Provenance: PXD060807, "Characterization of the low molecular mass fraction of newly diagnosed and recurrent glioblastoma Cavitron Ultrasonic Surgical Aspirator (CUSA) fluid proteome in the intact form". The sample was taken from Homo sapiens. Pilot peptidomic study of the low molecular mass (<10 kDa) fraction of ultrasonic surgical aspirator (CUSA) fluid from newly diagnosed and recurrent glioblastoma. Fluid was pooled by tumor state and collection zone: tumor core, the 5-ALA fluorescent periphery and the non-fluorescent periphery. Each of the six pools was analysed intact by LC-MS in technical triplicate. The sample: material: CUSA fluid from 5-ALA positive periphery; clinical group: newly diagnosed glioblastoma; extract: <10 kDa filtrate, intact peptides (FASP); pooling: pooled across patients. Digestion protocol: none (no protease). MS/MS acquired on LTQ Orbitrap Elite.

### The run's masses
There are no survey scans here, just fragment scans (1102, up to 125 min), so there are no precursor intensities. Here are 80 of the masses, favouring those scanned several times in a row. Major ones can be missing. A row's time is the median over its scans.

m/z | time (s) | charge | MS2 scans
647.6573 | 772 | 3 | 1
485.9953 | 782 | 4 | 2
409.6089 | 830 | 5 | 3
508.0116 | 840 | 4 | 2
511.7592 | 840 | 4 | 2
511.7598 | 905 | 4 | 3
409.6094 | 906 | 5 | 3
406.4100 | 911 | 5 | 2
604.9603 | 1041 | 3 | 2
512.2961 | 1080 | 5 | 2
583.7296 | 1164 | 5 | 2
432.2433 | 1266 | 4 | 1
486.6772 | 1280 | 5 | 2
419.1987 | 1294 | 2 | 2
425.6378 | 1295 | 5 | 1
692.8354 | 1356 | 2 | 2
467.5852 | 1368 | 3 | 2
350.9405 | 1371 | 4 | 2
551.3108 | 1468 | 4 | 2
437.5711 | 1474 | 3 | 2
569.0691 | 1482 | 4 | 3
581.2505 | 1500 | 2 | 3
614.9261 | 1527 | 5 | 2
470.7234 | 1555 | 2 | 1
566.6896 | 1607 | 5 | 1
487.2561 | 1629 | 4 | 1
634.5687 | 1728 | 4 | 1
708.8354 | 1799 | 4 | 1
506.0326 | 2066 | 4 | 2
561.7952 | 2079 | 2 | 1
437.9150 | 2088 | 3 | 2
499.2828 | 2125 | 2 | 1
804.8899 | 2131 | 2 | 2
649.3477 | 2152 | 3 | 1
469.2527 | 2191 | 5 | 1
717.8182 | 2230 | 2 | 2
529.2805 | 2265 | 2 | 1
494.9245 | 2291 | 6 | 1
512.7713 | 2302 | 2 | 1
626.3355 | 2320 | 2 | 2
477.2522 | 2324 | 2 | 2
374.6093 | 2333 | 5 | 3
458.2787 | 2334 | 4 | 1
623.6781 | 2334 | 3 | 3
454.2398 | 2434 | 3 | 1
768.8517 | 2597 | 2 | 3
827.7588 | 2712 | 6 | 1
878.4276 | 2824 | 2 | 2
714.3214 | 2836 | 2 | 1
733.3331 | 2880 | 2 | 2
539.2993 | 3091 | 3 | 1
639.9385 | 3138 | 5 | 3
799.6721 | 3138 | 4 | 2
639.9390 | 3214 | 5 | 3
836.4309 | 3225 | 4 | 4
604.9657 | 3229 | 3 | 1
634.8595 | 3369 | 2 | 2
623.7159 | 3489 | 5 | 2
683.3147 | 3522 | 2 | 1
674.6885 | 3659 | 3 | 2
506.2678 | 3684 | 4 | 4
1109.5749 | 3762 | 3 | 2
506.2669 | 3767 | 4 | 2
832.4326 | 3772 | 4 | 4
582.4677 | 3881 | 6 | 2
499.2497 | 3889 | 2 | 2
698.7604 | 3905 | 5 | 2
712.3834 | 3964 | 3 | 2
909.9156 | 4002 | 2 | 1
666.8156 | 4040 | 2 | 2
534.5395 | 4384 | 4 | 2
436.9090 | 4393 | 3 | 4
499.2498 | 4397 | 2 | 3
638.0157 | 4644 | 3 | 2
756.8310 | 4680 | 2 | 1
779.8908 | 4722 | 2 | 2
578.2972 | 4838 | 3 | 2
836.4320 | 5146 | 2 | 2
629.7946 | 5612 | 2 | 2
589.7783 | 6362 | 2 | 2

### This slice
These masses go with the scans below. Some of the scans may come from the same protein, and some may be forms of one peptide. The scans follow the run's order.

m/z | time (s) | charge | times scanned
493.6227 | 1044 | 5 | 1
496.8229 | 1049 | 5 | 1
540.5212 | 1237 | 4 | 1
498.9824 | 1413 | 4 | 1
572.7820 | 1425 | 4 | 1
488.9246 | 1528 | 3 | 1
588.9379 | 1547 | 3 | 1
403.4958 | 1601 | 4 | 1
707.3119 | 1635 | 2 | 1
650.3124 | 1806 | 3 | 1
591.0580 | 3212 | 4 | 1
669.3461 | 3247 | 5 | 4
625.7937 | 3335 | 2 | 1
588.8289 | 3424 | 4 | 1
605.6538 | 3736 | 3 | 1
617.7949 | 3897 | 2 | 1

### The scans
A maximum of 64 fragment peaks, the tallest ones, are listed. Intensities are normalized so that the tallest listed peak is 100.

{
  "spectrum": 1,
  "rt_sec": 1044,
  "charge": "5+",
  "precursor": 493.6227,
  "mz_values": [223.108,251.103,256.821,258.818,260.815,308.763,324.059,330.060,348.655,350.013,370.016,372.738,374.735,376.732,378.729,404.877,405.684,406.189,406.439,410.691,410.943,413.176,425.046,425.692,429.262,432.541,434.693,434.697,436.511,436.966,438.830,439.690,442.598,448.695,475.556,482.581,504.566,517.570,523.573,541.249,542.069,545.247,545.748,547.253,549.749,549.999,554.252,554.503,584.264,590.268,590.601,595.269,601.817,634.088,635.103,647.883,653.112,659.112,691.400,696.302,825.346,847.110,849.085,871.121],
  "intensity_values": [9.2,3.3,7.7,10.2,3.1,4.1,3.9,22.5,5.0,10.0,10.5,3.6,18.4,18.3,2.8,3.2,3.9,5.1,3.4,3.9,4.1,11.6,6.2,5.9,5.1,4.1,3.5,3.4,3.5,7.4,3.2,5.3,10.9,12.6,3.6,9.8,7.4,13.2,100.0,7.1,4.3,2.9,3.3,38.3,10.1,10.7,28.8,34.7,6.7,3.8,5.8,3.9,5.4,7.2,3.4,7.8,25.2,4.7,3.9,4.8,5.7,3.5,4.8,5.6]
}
Explained peaks: y12(3+) (432.541); y13(3+) (475.556); y14(3+) (504.566); y15(3+) (523.573); y16(3+) (547.253); y17(3+) (590.268); b2 (251.103); b6 (696.302); b6(2+) (348.655); b7 (825.346); b7(2+) (413.176); b8(2+) (448.695); b8-H2O(2+) (439.690); a2 (223.108); y17(3+) isotope (590.601)
Assignment: SYKMADEAGSEADHEGTHSTKRG, probability 90%
Source protein: Fibrinogen alpha chain (FGA, P02671)

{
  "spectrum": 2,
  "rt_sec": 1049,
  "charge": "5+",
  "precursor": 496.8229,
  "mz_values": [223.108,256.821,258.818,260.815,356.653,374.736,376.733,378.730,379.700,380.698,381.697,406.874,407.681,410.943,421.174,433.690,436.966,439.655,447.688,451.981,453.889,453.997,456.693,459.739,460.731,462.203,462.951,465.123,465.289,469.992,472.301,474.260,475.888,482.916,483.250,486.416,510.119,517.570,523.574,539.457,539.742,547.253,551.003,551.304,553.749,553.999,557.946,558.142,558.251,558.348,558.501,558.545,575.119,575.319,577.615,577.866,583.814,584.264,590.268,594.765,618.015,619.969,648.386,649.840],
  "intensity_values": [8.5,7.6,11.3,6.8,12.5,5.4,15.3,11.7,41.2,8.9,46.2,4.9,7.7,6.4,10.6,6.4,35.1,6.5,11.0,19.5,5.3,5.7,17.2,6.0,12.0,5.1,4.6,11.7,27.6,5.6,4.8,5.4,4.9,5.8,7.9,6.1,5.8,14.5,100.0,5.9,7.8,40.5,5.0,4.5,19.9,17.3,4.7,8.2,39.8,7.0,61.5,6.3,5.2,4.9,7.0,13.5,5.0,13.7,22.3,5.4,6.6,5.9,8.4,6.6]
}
Compared with scan 1, the neutral mass is about 16.00 Da heavier. Shared peaks include scan 1's y15(3+), y16(3+) and y17(3+). Moved by the same mass, divided by the ion's charge: that scan's b6(2+) to 356.653, b7(2+) to 421.174, b8(2+) to 456.693.
Explained peaks: y15(3+) (523.574); y16(3+) (547.253); y17(3+) (590.268); b6(2+) (356.653); b7(2+) (421.174); b8(2+) (456.693); b8-H2O(2+) (447.688); a2 (223.108); internal KM[Oxidation]AD (462.203)
Assignment: SYKM[Oxidation]ADEAGSEADHEGTHSTKRG, probability 60%
Source protein: Fibrinogen alpha chain (FGA, P02671), if the peptide is right

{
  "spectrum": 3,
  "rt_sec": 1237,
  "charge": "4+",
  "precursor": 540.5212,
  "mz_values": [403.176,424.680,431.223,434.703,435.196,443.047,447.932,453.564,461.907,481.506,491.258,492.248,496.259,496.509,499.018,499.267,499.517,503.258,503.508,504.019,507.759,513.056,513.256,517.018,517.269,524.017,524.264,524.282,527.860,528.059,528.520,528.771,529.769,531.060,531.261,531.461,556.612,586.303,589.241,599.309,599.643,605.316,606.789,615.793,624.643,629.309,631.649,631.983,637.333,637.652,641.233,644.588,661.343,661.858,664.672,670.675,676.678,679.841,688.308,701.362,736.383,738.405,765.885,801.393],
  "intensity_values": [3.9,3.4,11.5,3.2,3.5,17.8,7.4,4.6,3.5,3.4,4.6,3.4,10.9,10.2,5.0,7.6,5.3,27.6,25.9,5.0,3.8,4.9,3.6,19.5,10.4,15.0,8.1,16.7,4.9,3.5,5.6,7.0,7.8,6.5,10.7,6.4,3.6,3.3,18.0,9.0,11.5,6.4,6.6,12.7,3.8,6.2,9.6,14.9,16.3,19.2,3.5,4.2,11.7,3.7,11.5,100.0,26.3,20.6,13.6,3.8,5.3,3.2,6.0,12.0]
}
Explained peaks: y4 (492.248); y5 (629.309); y8(2+) (507.759); y10(2+) (615.793); y11(2+) (679.841); y11(3+) (453.564); y12(2+) (736.383); y12(3+) (491.258); y13(3+) (524.282); y15(3+) (586.303); y16(3+) (624.643); y17(3+) (676.678); b3 (403.176); b5 (589.241); b6 (688.308); b7 (801.393); b9(2+) (529.769); b11(2+) (637.333); b12(2+) (701.362); b13(2+) (765.885); b14(3+) (556.612); b15(3+) (599.309); b16(3+) (637.652); b17(3+) (670.675); y7-H2O(2+) (434.703); y7-NH3(2+) (435.196); y10-H2O(2+) (606.789); b15(3+) isotope (599.643)
Assignment: MRDGEVIKESKQEHKDVM, probability 99%
Source protein: Glial fibrillary acidic protein (GFAP, P14136)

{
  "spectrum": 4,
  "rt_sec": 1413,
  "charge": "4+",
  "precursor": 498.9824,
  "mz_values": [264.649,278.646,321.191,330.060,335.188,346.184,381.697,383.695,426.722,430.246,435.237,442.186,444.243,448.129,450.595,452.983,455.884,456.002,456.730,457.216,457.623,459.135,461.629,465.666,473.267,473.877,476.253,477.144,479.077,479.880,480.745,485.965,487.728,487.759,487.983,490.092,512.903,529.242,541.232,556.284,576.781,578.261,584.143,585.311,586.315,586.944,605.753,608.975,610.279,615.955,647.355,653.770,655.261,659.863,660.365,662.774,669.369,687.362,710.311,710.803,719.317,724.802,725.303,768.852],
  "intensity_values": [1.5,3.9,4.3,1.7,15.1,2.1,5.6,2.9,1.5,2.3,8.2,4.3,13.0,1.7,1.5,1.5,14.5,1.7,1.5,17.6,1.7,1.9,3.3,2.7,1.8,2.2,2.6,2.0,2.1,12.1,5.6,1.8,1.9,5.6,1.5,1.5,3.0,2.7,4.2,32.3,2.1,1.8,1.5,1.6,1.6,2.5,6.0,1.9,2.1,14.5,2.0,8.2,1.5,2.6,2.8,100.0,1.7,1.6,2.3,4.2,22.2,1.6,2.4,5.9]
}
Explained peaks: y9(2+) (541.232); y10(2+) (605.753); y11(2+) (662.774); y11(3+) (442.186); y12(2+) (719.317); y12(3+) (479.880); y13(2+) (768.852); y13(3+) (512.903); b4 (457.216); b5 (556.284); b5(2+) (278.646); b6 (669.369); b6(2+) (335.188); b8(2+) (456.730); b12(3+) (455.884); b15(3+) (578.261); b16(3+) (615.955); y11-H2O(2+) (653.770); y12-H2O(2+) (710.311); y12-NH3(2+) (710.803); b7-NH3(2+) (383.695)
Assignment: RDGQVINETSQHHDDLE, probability 99%
Source protein: Vimentin (VIM, P08670)

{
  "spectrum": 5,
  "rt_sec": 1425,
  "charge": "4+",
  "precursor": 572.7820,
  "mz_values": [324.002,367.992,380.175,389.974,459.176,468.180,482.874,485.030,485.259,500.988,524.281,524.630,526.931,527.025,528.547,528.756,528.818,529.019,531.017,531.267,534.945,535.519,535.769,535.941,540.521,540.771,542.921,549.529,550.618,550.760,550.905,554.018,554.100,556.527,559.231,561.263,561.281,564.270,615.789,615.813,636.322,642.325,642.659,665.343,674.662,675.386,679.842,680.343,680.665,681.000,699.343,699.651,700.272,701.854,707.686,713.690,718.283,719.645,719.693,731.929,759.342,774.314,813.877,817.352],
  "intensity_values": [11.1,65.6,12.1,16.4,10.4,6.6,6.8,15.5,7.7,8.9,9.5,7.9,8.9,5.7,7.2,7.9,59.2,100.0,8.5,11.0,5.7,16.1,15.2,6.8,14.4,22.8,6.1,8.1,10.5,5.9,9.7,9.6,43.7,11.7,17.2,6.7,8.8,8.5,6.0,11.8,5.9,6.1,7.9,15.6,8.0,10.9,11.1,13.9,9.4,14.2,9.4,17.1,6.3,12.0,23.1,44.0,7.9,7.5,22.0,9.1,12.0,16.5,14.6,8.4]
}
Against scan 3, this peptide measures about 129.04 Da heavier. The peaks in common include that scan's y10(2+), y11(2+) and y13(3+). Moved by the same mass, divided by the ion's charge: scan 3's b5 to 718.283 (b6 here), b6 to 817.352 (b7 here), b11(2+) to 701.854 (b12(2+) here), b15(3+) to 642.325 (b16(3+) here), b16(3+) to 680.665 (b17(3+) here).
Explained peaks: y10(2+) (615.789); y11(2+) (679.842); y13(3+) (524.281); y18(4+) (540.521); b6 (718.283); b7 (817.352); b12(2+) (701.854); b16(3+) (642.325); b17(3+) (680.665); b18(3+) (713.690); b6-H2O (700.272); y18(4+) isotope (540.771); b16(3+) isotope (642.659); y11(2+) isotope (680.343); b17(3+) isotope (681.000)
Assignment: EMRDGEVIKESKQEHKDVM, probability 90%
Source protein: Glial fibrillary acidic protein (GFAP, P14136)

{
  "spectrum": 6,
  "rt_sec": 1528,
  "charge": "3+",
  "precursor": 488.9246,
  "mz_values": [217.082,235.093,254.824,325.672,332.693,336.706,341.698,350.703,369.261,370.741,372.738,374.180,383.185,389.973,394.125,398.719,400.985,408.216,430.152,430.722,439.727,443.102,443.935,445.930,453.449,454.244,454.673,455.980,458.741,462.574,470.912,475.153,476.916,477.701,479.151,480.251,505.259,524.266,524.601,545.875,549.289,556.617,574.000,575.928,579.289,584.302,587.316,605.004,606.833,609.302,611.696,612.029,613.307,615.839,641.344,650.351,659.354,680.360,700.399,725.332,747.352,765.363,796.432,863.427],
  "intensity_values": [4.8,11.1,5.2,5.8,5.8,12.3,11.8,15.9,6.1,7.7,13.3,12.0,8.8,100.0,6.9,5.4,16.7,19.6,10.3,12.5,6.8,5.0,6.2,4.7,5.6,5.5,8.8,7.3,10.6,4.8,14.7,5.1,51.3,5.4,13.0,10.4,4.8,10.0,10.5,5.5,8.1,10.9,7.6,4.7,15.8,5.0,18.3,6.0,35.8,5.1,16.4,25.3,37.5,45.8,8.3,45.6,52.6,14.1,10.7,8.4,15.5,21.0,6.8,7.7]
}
Explained peaks: y2 (235.093); y5 (549.289); y6(2+) (325.672); y7 (765.363); y7(2+) (383.185); y8(2+) (439.727); b5 (587.316); b6 (700.399); b6(2+) (350.703); b7(2+) (408.216); b8(2+) (458.741); b11(2+) (615.839); b12(2+) (659.354); y2-H2O (217.082); y7-H2O (747.352); y7-H2O(2+) (374.180); y8-H2O(2+) (430.722); b6-H2O(2+) (341.698); b11-H2O(2+) (606.833); b12-H2O(2+) (650.351)
Assignment: IRETSLDTKSVSE, probability 99%
Source protein: Glial fibrillary acidic protein (GFAP, P14136)

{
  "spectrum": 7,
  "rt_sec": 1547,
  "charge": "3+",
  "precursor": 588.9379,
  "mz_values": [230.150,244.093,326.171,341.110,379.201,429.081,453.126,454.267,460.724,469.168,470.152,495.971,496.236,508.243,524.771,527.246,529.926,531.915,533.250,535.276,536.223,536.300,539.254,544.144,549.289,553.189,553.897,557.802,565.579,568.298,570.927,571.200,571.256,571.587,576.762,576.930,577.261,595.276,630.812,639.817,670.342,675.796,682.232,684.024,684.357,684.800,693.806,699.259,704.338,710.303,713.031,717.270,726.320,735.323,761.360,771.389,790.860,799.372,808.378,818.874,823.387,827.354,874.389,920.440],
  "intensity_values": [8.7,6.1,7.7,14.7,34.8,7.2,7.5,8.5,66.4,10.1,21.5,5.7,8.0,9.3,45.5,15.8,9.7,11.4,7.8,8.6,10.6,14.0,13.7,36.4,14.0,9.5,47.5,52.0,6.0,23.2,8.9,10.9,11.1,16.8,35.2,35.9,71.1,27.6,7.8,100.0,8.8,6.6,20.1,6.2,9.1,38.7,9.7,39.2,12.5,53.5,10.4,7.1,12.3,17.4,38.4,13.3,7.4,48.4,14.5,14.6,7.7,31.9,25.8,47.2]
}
Explained peaks: y3 (379.201); y4 (508.243); y5 (595.276); y6 (710.303); y7 (823.387); y8 (920.440); y8(2+) (460.724); y9(2+) (524.771); y11(2+) (639.817); y12(2+) (704.338); y13(2+) (761.360); y14(2+) (818.874); b2 (244.093); b6 (717.270); b12(2+) (693.806); b14(2+) (808.378); y5-H2O (577.261); y11-H2O(2+) (630.812); b3-NH3 (341.110); b4-H2O (469.168); b4-NH3 (470.152); b5-NH3 (571.200); b6-H2O (699.259); b7-H2O (827.354); b10-H2O(2+) (576.762); b12-H2O(2+) (684.800); b13-H2O(2+) (735.323); b14-H2O(2+) (799.372); internal TK (230.150); internal PID (326.171); internal KPID (454.267)
Assignment: QDNETEKPIDSETKM, probability 99%
Source protein: Excitatory amino acid transporter 1 (SLC1A3, P43003)

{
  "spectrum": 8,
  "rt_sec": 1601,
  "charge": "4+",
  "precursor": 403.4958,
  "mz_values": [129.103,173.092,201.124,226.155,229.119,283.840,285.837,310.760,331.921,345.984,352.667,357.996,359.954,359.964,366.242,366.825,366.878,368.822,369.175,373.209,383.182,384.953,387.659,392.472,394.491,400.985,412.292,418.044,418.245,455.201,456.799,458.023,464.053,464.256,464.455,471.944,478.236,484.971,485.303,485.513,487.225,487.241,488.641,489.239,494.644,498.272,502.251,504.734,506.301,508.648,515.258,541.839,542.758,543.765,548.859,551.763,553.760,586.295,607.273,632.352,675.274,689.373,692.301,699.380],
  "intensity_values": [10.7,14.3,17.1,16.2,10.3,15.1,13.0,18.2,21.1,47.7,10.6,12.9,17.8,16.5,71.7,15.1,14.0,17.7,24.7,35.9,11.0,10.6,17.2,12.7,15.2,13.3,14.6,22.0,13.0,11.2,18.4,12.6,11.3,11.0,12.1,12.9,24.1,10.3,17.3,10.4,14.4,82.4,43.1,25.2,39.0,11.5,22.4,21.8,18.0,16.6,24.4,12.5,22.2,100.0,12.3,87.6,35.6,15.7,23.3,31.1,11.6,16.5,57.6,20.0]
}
Explained peaks: y3 (373.209); y8(2+) (456.799); y10(2+) (548.859); y10(3+) (366.242); y13(3+) (484.971); y14(3+) (508.648); b5 (515.258); b6 (586.295); b7 (699.380); b10(2+) (506.301); b14(3+) (488.641); y13(3+) isotope (485.303)
Assignment: SARAEAIKALVKPKE, probability 99%
Source protein: Large ribosomal subunit protein eL29 (RPL29, P47914)

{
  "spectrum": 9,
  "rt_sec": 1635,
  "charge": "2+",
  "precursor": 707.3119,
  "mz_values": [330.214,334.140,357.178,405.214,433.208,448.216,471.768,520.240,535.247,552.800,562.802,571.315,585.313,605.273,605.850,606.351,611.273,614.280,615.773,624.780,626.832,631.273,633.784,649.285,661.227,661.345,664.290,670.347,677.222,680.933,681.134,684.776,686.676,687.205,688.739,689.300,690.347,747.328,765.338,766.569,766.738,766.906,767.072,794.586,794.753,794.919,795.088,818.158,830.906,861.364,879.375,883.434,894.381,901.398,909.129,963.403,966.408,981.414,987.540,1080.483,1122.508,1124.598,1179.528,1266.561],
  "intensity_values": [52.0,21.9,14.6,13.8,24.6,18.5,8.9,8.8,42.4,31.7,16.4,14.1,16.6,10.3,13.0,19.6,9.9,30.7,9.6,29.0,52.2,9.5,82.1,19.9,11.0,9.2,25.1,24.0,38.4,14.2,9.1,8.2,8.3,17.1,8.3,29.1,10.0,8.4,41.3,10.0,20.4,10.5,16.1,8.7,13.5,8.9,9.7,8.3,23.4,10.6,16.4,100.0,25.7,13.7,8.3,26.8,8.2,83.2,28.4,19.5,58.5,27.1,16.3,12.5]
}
Explained peaks: y4 (448.216); y5 (535.247); y6 (664.290); y7 (765.338); y8 (894.381); y9 (981.414); y10 (1080.483); y11(2+) (614.280); b3 (334.140); b4 (433.208); b5 (520.240); b6 (649.285); b8 (879.375); b9 (966.408); b10 (1122.508); b11 (1179.528); b12 (1266.561); b12(2+) (633.784); y7-H2O (747.328); y9-H2O (963.403); y11-H2O(2+) (605.273); b6-H2O (631.273); b8-H2O (861.364); b12-H2O(2+) (624.780); a4 (405.214)
Assignment: GEFVSETESRGSE, probability 99%
Source protein: Fibrinogen alpha chain (FGA, P02671)

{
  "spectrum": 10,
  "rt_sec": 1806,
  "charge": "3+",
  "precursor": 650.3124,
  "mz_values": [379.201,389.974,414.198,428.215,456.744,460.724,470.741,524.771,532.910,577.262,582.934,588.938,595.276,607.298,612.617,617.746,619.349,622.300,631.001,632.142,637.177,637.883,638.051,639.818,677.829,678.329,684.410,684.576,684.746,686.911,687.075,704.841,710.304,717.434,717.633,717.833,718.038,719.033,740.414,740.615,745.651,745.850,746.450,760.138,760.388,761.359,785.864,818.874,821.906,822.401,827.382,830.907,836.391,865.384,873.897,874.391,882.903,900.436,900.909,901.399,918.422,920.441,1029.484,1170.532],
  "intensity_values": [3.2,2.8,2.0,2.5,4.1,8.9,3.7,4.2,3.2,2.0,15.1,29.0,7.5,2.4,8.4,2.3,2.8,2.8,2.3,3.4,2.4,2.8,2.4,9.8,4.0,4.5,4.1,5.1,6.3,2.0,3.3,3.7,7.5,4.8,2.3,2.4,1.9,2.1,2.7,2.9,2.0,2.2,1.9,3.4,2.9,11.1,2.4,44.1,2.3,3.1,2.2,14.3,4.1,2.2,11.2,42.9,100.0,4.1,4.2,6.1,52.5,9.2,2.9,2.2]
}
Relative to scan 7, the neutral mass is about 184.12 Da heavier. Shared peaks include scan 7's y5, y6, y8, y8(2+), y9(2+), y11(2+), y13(2+) and y14(2+). Shifted by that mass, divided by the ion's charge: scan 7's b2 to 428.215 (b4 here), b6 to 901.399 (b8 here), b12(2+) to 785.864 (b14(2+) here), b14(2+) to 900.436 (b16(2+) here).
Explained peaks: y3 (379.201); y5 (595.276); y6 (710.304); y8 (920.441); y8(2+) (460.724); y9(2+) (524.771); y11(2+) (639.818); y13(2+) (761.359); y14(2+) (818.874); y15(2+) (882.903); y15(3+) (588.938); y16(2+) (918.422); y16(3+) (612.617); b4 (428.215); b8 (901.399); b9 (1029.484); b12(2+) (677.829); b14(2+) (785.864); b15(2+) (836.391); b16(2+) (900.436); y5-H2O (577.262); y15-H2O(2+) (873.897); y15-NH3(2+) (874.391); b15-H2O(2+) (827.382); b12(2+) isotope (678.329)
Assignment: IAQDNETEKPIDSETKM, probability 99%
Source protein: Excitatory amino acid transporter 1 (SLC1A3, P43003)

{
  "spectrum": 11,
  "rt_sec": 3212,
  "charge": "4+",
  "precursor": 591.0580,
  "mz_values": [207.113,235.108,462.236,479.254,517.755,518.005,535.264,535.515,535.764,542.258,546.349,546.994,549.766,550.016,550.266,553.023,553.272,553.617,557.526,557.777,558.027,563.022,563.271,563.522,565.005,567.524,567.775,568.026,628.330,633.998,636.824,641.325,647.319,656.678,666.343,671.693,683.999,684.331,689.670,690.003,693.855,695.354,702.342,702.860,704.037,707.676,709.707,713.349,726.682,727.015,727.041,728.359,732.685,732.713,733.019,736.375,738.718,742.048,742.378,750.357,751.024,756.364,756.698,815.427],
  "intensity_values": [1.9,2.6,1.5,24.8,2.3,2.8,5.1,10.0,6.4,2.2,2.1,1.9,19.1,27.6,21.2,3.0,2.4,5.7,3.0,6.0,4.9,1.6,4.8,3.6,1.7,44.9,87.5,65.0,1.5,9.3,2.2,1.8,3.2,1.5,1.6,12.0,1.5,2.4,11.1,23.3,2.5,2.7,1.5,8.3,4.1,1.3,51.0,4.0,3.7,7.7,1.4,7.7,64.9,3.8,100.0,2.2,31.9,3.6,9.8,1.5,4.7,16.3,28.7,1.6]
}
Explained peaks: y5 (542.258); y6 (641.325); y7 (728.359); y9(2+) (479.254); y12(2+) (636.824); y15(3+) (553.617); y17(3+) (633.998); y18(3+) (671.693); y19(3+) (709.707); y20(3+) (738.718); b2 (235.108); b4 (462.236); b12(2+) (702.860); b12-H2O(2+) (693.855); a2 (207.113)
Assignment: FSNLQIRETSLDTKSVSEGHL, probability 99%
Source protein: Glial fibrillary acidic protein (GFAP, P14136)

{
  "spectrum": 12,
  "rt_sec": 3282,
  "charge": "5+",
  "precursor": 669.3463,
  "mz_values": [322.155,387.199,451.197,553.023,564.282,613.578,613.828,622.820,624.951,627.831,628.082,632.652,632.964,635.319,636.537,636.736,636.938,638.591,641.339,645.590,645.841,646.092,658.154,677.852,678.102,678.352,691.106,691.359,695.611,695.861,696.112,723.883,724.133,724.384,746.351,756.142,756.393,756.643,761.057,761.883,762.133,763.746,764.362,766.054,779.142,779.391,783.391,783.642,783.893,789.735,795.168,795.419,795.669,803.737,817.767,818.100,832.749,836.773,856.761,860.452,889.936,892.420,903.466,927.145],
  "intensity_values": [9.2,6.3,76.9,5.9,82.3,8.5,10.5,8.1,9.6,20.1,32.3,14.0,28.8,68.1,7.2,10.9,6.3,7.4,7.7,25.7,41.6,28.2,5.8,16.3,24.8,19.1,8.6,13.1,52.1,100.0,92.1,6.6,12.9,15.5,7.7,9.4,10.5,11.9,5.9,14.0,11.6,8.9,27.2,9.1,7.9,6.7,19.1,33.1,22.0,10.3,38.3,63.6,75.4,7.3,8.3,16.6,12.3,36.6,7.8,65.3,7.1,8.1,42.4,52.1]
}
Explained peaks: nothing assigned
Assignment: no peptide assigned

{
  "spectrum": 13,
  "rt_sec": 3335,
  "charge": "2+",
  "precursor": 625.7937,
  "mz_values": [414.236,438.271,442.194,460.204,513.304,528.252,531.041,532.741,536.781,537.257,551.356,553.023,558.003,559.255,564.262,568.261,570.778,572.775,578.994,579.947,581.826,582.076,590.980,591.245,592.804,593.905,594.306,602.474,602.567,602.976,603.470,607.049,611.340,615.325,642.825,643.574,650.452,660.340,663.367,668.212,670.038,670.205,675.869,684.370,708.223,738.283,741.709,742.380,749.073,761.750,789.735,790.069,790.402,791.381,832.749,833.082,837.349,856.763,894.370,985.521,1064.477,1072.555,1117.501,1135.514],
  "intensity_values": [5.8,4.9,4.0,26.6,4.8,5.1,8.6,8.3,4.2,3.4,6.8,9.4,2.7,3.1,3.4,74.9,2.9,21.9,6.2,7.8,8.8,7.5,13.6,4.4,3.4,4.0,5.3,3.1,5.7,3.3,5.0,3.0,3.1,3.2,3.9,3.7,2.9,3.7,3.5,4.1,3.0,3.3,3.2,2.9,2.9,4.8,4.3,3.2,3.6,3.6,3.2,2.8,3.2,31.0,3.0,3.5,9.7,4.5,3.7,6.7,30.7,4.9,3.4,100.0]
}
Explained peaks: y5 (414.236); y6 (513.304); y7 (660.340); y8 (791.381); b5 (460.204); b6 (591.245); b7 (738.283); b8 (837.349); b9 (894.370); b11 (1064.477); b12 (1135.514); b5-H2O (442.194); b12-H2O (1117.501)
Assignment: VSSGEMM[Oxidation]VGGLAP, probability 98%
Source protein: Glial fibrillary acidic protein (GFAP, P14136)

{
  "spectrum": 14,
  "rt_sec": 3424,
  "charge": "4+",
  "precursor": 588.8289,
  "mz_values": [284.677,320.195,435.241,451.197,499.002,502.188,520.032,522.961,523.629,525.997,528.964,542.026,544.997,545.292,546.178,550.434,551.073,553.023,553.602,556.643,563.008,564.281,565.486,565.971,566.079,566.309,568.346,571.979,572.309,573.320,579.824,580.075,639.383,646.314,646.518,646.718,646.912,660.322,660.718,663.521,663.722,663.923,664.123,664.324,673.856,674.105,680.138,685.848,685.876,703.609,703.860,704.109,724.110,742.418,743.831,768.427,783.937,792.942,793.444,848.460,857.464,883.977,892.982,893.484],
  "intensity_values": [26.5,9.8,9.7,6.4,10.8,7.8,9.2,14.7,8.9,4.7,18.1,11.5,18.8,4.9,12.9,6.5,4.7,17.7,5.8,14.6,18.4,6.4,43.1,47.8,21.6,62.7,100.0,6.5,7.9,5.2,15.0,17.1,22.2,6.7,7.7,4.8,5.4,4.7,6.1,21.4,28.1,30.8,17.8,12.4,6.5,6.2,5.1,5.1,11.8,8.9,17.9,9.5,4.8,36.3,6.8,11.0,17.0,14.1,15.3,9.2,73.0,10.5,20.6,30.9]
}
Explained peaks: y5 (568.346); y5(2+) (284.677); y6 (639.383); y6(2+) (320.195); y7 (768.427); y8(2+) (435.241); b12(2+) (685.876); b13(2+) (742.418); b14(2+) (792.942); b14(3+) (528.964); b15(2+) (857.464); b15(3+) (571.979); b16(2+) (892.982); b14-H2O(2+) (783.937); b15-H2O(2+) (848.460); b16-H2O(2+) (883.977); b15(3+) isotope (572.309); b14(2+) isotope (793.444); b16(2+) isotope (893.484)
Assignment: ELRVAPEEHPVLLTEAPLNPK, probability 80%; else ELRVAPDEHPILLTEAPLNPK, probability 10%

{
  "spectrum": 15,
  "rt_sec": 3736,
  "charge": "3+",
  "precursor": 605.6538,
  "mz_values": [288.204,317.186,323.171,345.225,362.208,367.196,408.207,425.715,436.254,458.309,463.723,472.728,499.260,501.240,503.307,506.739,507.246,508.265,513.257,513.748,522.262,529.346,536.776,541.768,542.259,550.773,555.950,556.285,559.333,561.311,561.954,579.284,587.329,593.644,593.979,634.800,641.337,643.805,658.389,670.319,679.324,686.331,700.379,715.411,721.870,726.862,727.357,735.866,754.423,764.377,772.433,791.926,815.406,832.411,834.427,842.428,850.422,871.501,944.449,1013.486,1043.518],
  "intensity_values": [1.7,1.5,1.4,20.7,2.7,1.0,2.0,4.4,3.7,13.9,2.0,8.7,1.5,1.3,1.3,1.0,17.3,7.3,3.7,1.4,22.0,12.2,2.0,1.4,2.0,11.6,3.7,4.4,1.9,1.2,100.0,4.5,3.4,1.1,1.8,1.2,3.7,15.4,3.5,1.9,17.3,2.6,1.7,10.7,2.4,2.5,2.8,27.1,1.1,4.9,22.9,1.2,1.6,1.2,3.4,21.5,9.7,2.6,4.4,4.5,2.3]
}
Explained peaks: y2 (288.204); y4 (458.309); y5 (529.346); y6 (658.389); y7 (772.433); b7 (815.406); b7(2+) (408.207); b9 (1043.518); b9(2+) (522.262); b10(2+) (579.284); b11(2+) (643.805); b12(2+) (679.324); b14(2+) (764.377); y7-H2O (754.423); b9-H2O(2+) (513.257); b9-NH3(2+) (513.748); b11-H2O(2+) (634.800); b12-H2O(2+) (670.319)
Assignment: EDMIRLGDLNEAGILR, probability 90%
Source protein: Unconventional myosin-VIIa (MYO7A, Q13402)

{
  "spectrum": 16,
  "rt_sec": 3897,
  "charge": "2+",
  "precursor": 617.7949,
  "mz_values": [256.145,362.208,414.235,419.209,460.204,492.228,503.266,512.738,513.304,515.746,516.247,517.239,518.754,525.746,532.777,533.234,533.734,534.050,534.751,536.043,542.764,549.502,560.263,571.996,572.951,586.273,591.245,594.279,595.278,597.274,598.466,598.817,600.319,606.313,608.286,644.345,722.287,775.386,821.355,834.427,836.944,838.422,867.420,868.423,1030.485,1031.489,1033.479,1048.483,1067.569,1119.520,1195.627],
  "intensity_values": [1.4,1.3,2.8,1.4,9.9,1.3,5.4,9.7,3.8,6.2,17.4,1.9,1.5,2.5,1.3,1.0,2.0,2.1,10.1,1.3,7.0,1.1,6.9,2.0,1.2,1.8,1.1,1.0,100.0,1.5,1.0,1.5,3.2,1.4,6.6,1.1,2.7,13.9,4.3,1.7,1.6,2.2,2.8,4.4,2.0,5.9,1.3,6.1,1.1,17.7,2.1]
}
Against scan 13, the neutral mass is about 16.00 Da lighter. Shared peaks include that scan's b5, b6, y5 and y6. Moved by the same mass: that scan's b7 to 722.287, b8 to 821.355, b11 to 1048.483, b12 to 1119.520, y7 to 644.345.
Explained peaks: y5 (414.235); y6 (513.304); y7 (644.345); y8 (775.386); b5 (460.204); b6 (591.245); b7 (722.287); b8 (821.355); b11 (1048.483); b12 (1119.520)
Assignment: VSSGEMMVGGLAP, probability 99%
Source protein: Glial fibrillary acidic protein (GFAP, P14136)

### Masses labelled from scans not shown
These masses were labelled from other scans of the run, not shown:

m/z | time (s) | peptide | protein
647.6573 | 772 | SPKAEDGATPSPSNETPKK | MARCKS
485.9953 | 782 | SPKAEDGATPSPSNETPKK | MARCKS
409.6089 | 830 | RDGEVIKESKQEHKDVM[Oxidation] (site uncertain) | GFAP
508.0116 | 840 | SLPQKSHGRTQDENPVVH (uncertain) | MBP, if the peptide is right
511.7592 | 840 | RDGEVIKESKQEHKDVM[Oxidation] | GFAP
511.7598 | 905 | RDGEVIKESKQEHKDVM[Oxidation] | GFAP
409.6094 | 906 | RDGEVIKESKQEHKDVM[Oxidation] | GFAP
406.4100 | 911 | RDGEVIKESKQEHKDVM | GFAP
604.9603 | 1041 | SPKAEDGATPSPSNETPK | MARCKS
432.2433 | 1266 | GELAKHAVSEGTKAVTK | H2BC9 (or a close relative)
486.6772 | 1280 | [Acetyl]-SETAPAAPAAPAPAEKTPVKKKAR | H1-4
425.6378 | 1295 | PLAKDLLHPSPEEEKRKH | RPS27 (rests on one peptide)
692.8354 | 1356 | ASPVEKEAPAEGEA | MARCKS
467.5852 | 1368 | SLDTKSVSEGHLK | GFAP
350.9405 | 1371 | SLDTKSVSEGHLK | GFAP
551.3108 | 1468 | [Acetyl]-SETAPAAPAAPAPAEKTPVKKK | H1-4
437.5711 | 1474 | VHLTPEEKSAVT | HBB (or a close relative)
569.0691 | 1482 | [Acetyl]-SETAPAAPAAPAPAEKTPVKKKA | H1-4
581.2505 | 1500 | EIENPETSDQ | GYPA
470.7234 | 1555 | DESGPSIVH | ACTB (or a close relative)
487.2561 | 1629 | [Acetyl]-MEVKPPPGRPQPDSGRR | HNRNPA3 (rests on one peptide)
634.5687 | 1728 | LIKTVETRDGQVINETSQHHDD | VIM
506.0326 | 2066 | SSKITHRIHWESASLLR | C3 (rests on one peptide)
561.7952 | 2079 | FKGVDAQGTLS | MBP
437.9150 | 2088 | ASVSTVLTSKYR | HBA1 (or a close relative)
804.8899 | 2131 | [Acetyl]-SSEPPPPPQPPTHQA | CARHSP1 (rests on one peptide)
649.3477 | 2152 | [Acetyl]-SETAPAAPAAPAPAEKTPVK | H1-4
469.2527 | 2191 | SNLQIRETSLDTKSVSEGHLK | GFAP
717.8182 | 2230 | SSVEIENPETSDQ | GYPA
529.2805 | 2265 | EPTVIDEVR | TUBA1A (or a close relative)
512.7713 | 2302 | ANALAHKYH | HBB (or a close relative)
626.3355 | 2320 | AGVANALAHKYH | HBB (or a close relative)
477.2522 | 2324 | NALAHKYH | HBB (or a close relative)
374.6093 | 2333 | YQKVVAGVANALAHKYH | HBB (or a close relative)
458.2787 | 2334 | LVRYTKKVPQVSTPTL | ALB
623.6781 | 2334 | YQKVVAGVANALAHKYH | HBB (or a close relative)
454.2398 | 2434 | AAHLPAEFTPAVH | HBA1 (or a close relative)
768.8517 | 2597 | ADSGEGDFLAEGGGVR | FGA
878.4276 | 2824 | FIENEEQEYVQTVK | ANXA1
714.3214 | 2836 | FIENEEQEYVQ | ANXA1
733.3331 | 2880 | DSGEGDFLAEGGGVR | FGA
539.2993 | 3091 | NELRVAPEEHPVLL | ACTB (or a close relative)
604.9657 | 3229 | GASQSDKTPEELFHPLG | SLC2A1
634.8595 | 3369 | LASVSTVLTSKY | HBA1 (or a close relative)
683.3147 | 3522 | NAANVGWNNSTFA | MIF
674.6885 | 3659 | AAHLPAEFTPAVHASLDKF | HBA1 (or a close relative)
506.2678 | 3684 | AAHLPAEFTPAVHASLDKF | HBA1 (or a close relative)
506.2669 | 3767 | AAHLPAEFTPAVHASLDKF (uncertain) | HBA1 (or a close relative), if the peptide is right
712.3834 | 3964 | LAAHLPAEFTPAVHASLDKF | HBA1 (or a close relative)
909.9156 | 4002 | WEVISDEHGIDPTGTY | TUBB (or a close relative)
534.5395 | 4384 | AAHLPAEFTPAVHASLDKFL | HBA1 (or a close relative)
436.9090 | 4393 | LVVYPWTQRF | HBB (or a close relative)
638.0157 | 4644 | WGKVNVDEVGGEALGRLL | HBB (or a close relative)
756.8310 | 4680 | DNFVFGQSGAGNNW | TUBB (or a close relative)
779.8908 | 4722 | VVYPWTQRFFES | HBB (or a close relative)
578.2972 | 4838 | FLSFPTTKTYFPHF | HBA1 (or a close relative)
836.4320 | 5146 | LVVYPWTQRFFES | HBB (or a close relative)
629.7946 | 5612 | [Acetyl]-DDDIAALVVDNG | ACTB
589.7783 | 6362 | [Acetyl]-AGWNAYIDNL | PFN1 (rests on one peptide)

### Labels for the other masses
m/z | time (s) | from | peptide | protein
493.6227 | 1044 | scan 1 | SYKMADEAGSEADHEGTHSTKRG | FGA
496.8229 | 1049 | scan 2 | SYKM[Oxidation]ADEAGSEADHEGTHSTKRG (uncertain) | FGA, if the peptide is right
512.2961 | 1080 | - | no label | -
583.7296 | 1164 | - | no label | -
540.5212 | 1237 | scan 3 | MRDGEVIKESKQEHKDVM | GFAP
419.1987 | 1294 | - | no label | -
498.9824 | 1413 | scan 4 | RDGQVINETSQHHDDLE | VIM
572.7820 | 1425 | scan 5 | EMRDGEVIKESKQEHKDVM | GFAP
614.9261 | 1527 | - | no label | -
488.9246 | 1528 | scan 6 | IRETSLDTKSVSE | GFAP
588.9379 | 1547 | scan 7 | QDNETEKPIDSETKM | SLC1A3
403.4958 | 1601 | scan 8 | SARAEAIKALVKPKE | RPL29
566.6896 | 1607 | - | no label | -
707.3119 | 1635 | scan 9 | GEFVSETESRGSE | FGA
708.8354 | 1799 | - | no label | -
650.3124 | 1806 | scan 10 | IAQDNETEKPIDSETKM | SLC1A3
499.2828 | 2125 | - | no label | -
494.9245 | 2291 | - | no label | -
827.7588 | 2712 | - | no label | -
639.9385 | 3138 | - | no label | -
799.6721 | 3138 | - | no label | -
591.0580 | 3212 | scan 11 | FSNLQIRETSLDTKSVSEGHL | GFAP
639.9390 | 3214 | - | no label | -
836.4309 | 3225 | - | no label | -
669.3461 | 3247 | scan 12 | no label | -
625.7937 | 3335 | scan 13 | VSSGEMM[Oxidation]VGGLAP | GFAP
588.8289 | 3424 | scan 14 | ELRVAPEEHPVLLTEAPLNPK (uncertain) | -
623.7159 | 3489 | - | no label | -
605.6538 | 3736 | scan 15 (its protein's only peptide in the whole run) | EDMIRLGDLNEAGILR | MYO7A (rests on one peptide)
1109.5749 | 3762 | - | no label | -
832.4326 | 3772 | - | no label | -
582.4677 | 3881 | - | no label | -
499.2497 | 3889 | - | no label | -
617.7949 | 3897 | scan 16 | VSSGEMMVGGLAP | GFAP
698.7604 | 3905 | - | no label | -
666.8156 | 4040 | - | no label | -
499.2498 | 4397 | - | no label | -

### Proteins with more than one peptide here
- Scans 1 and 9: 2 peptides of Fibrinogen alpha chain (FGA, P02671). These scans cover residues 538-550 and 600-622 of its 866 residues. Scan 2 may belong here too.
- Scans 3, 5, 6, 11, 13 and 16: 5 peptides of Glial fibrillary acidic protein (GFAP, P14136). These scans cover residues 15-27, 384-404 and 414-432 of its 432 residues.
- Scans 7 and 10: 2 peptides of Excitatory amino acid transporter 1 (SLC1A3, P43003). These scans cover residues 526-542 of its 542 residues.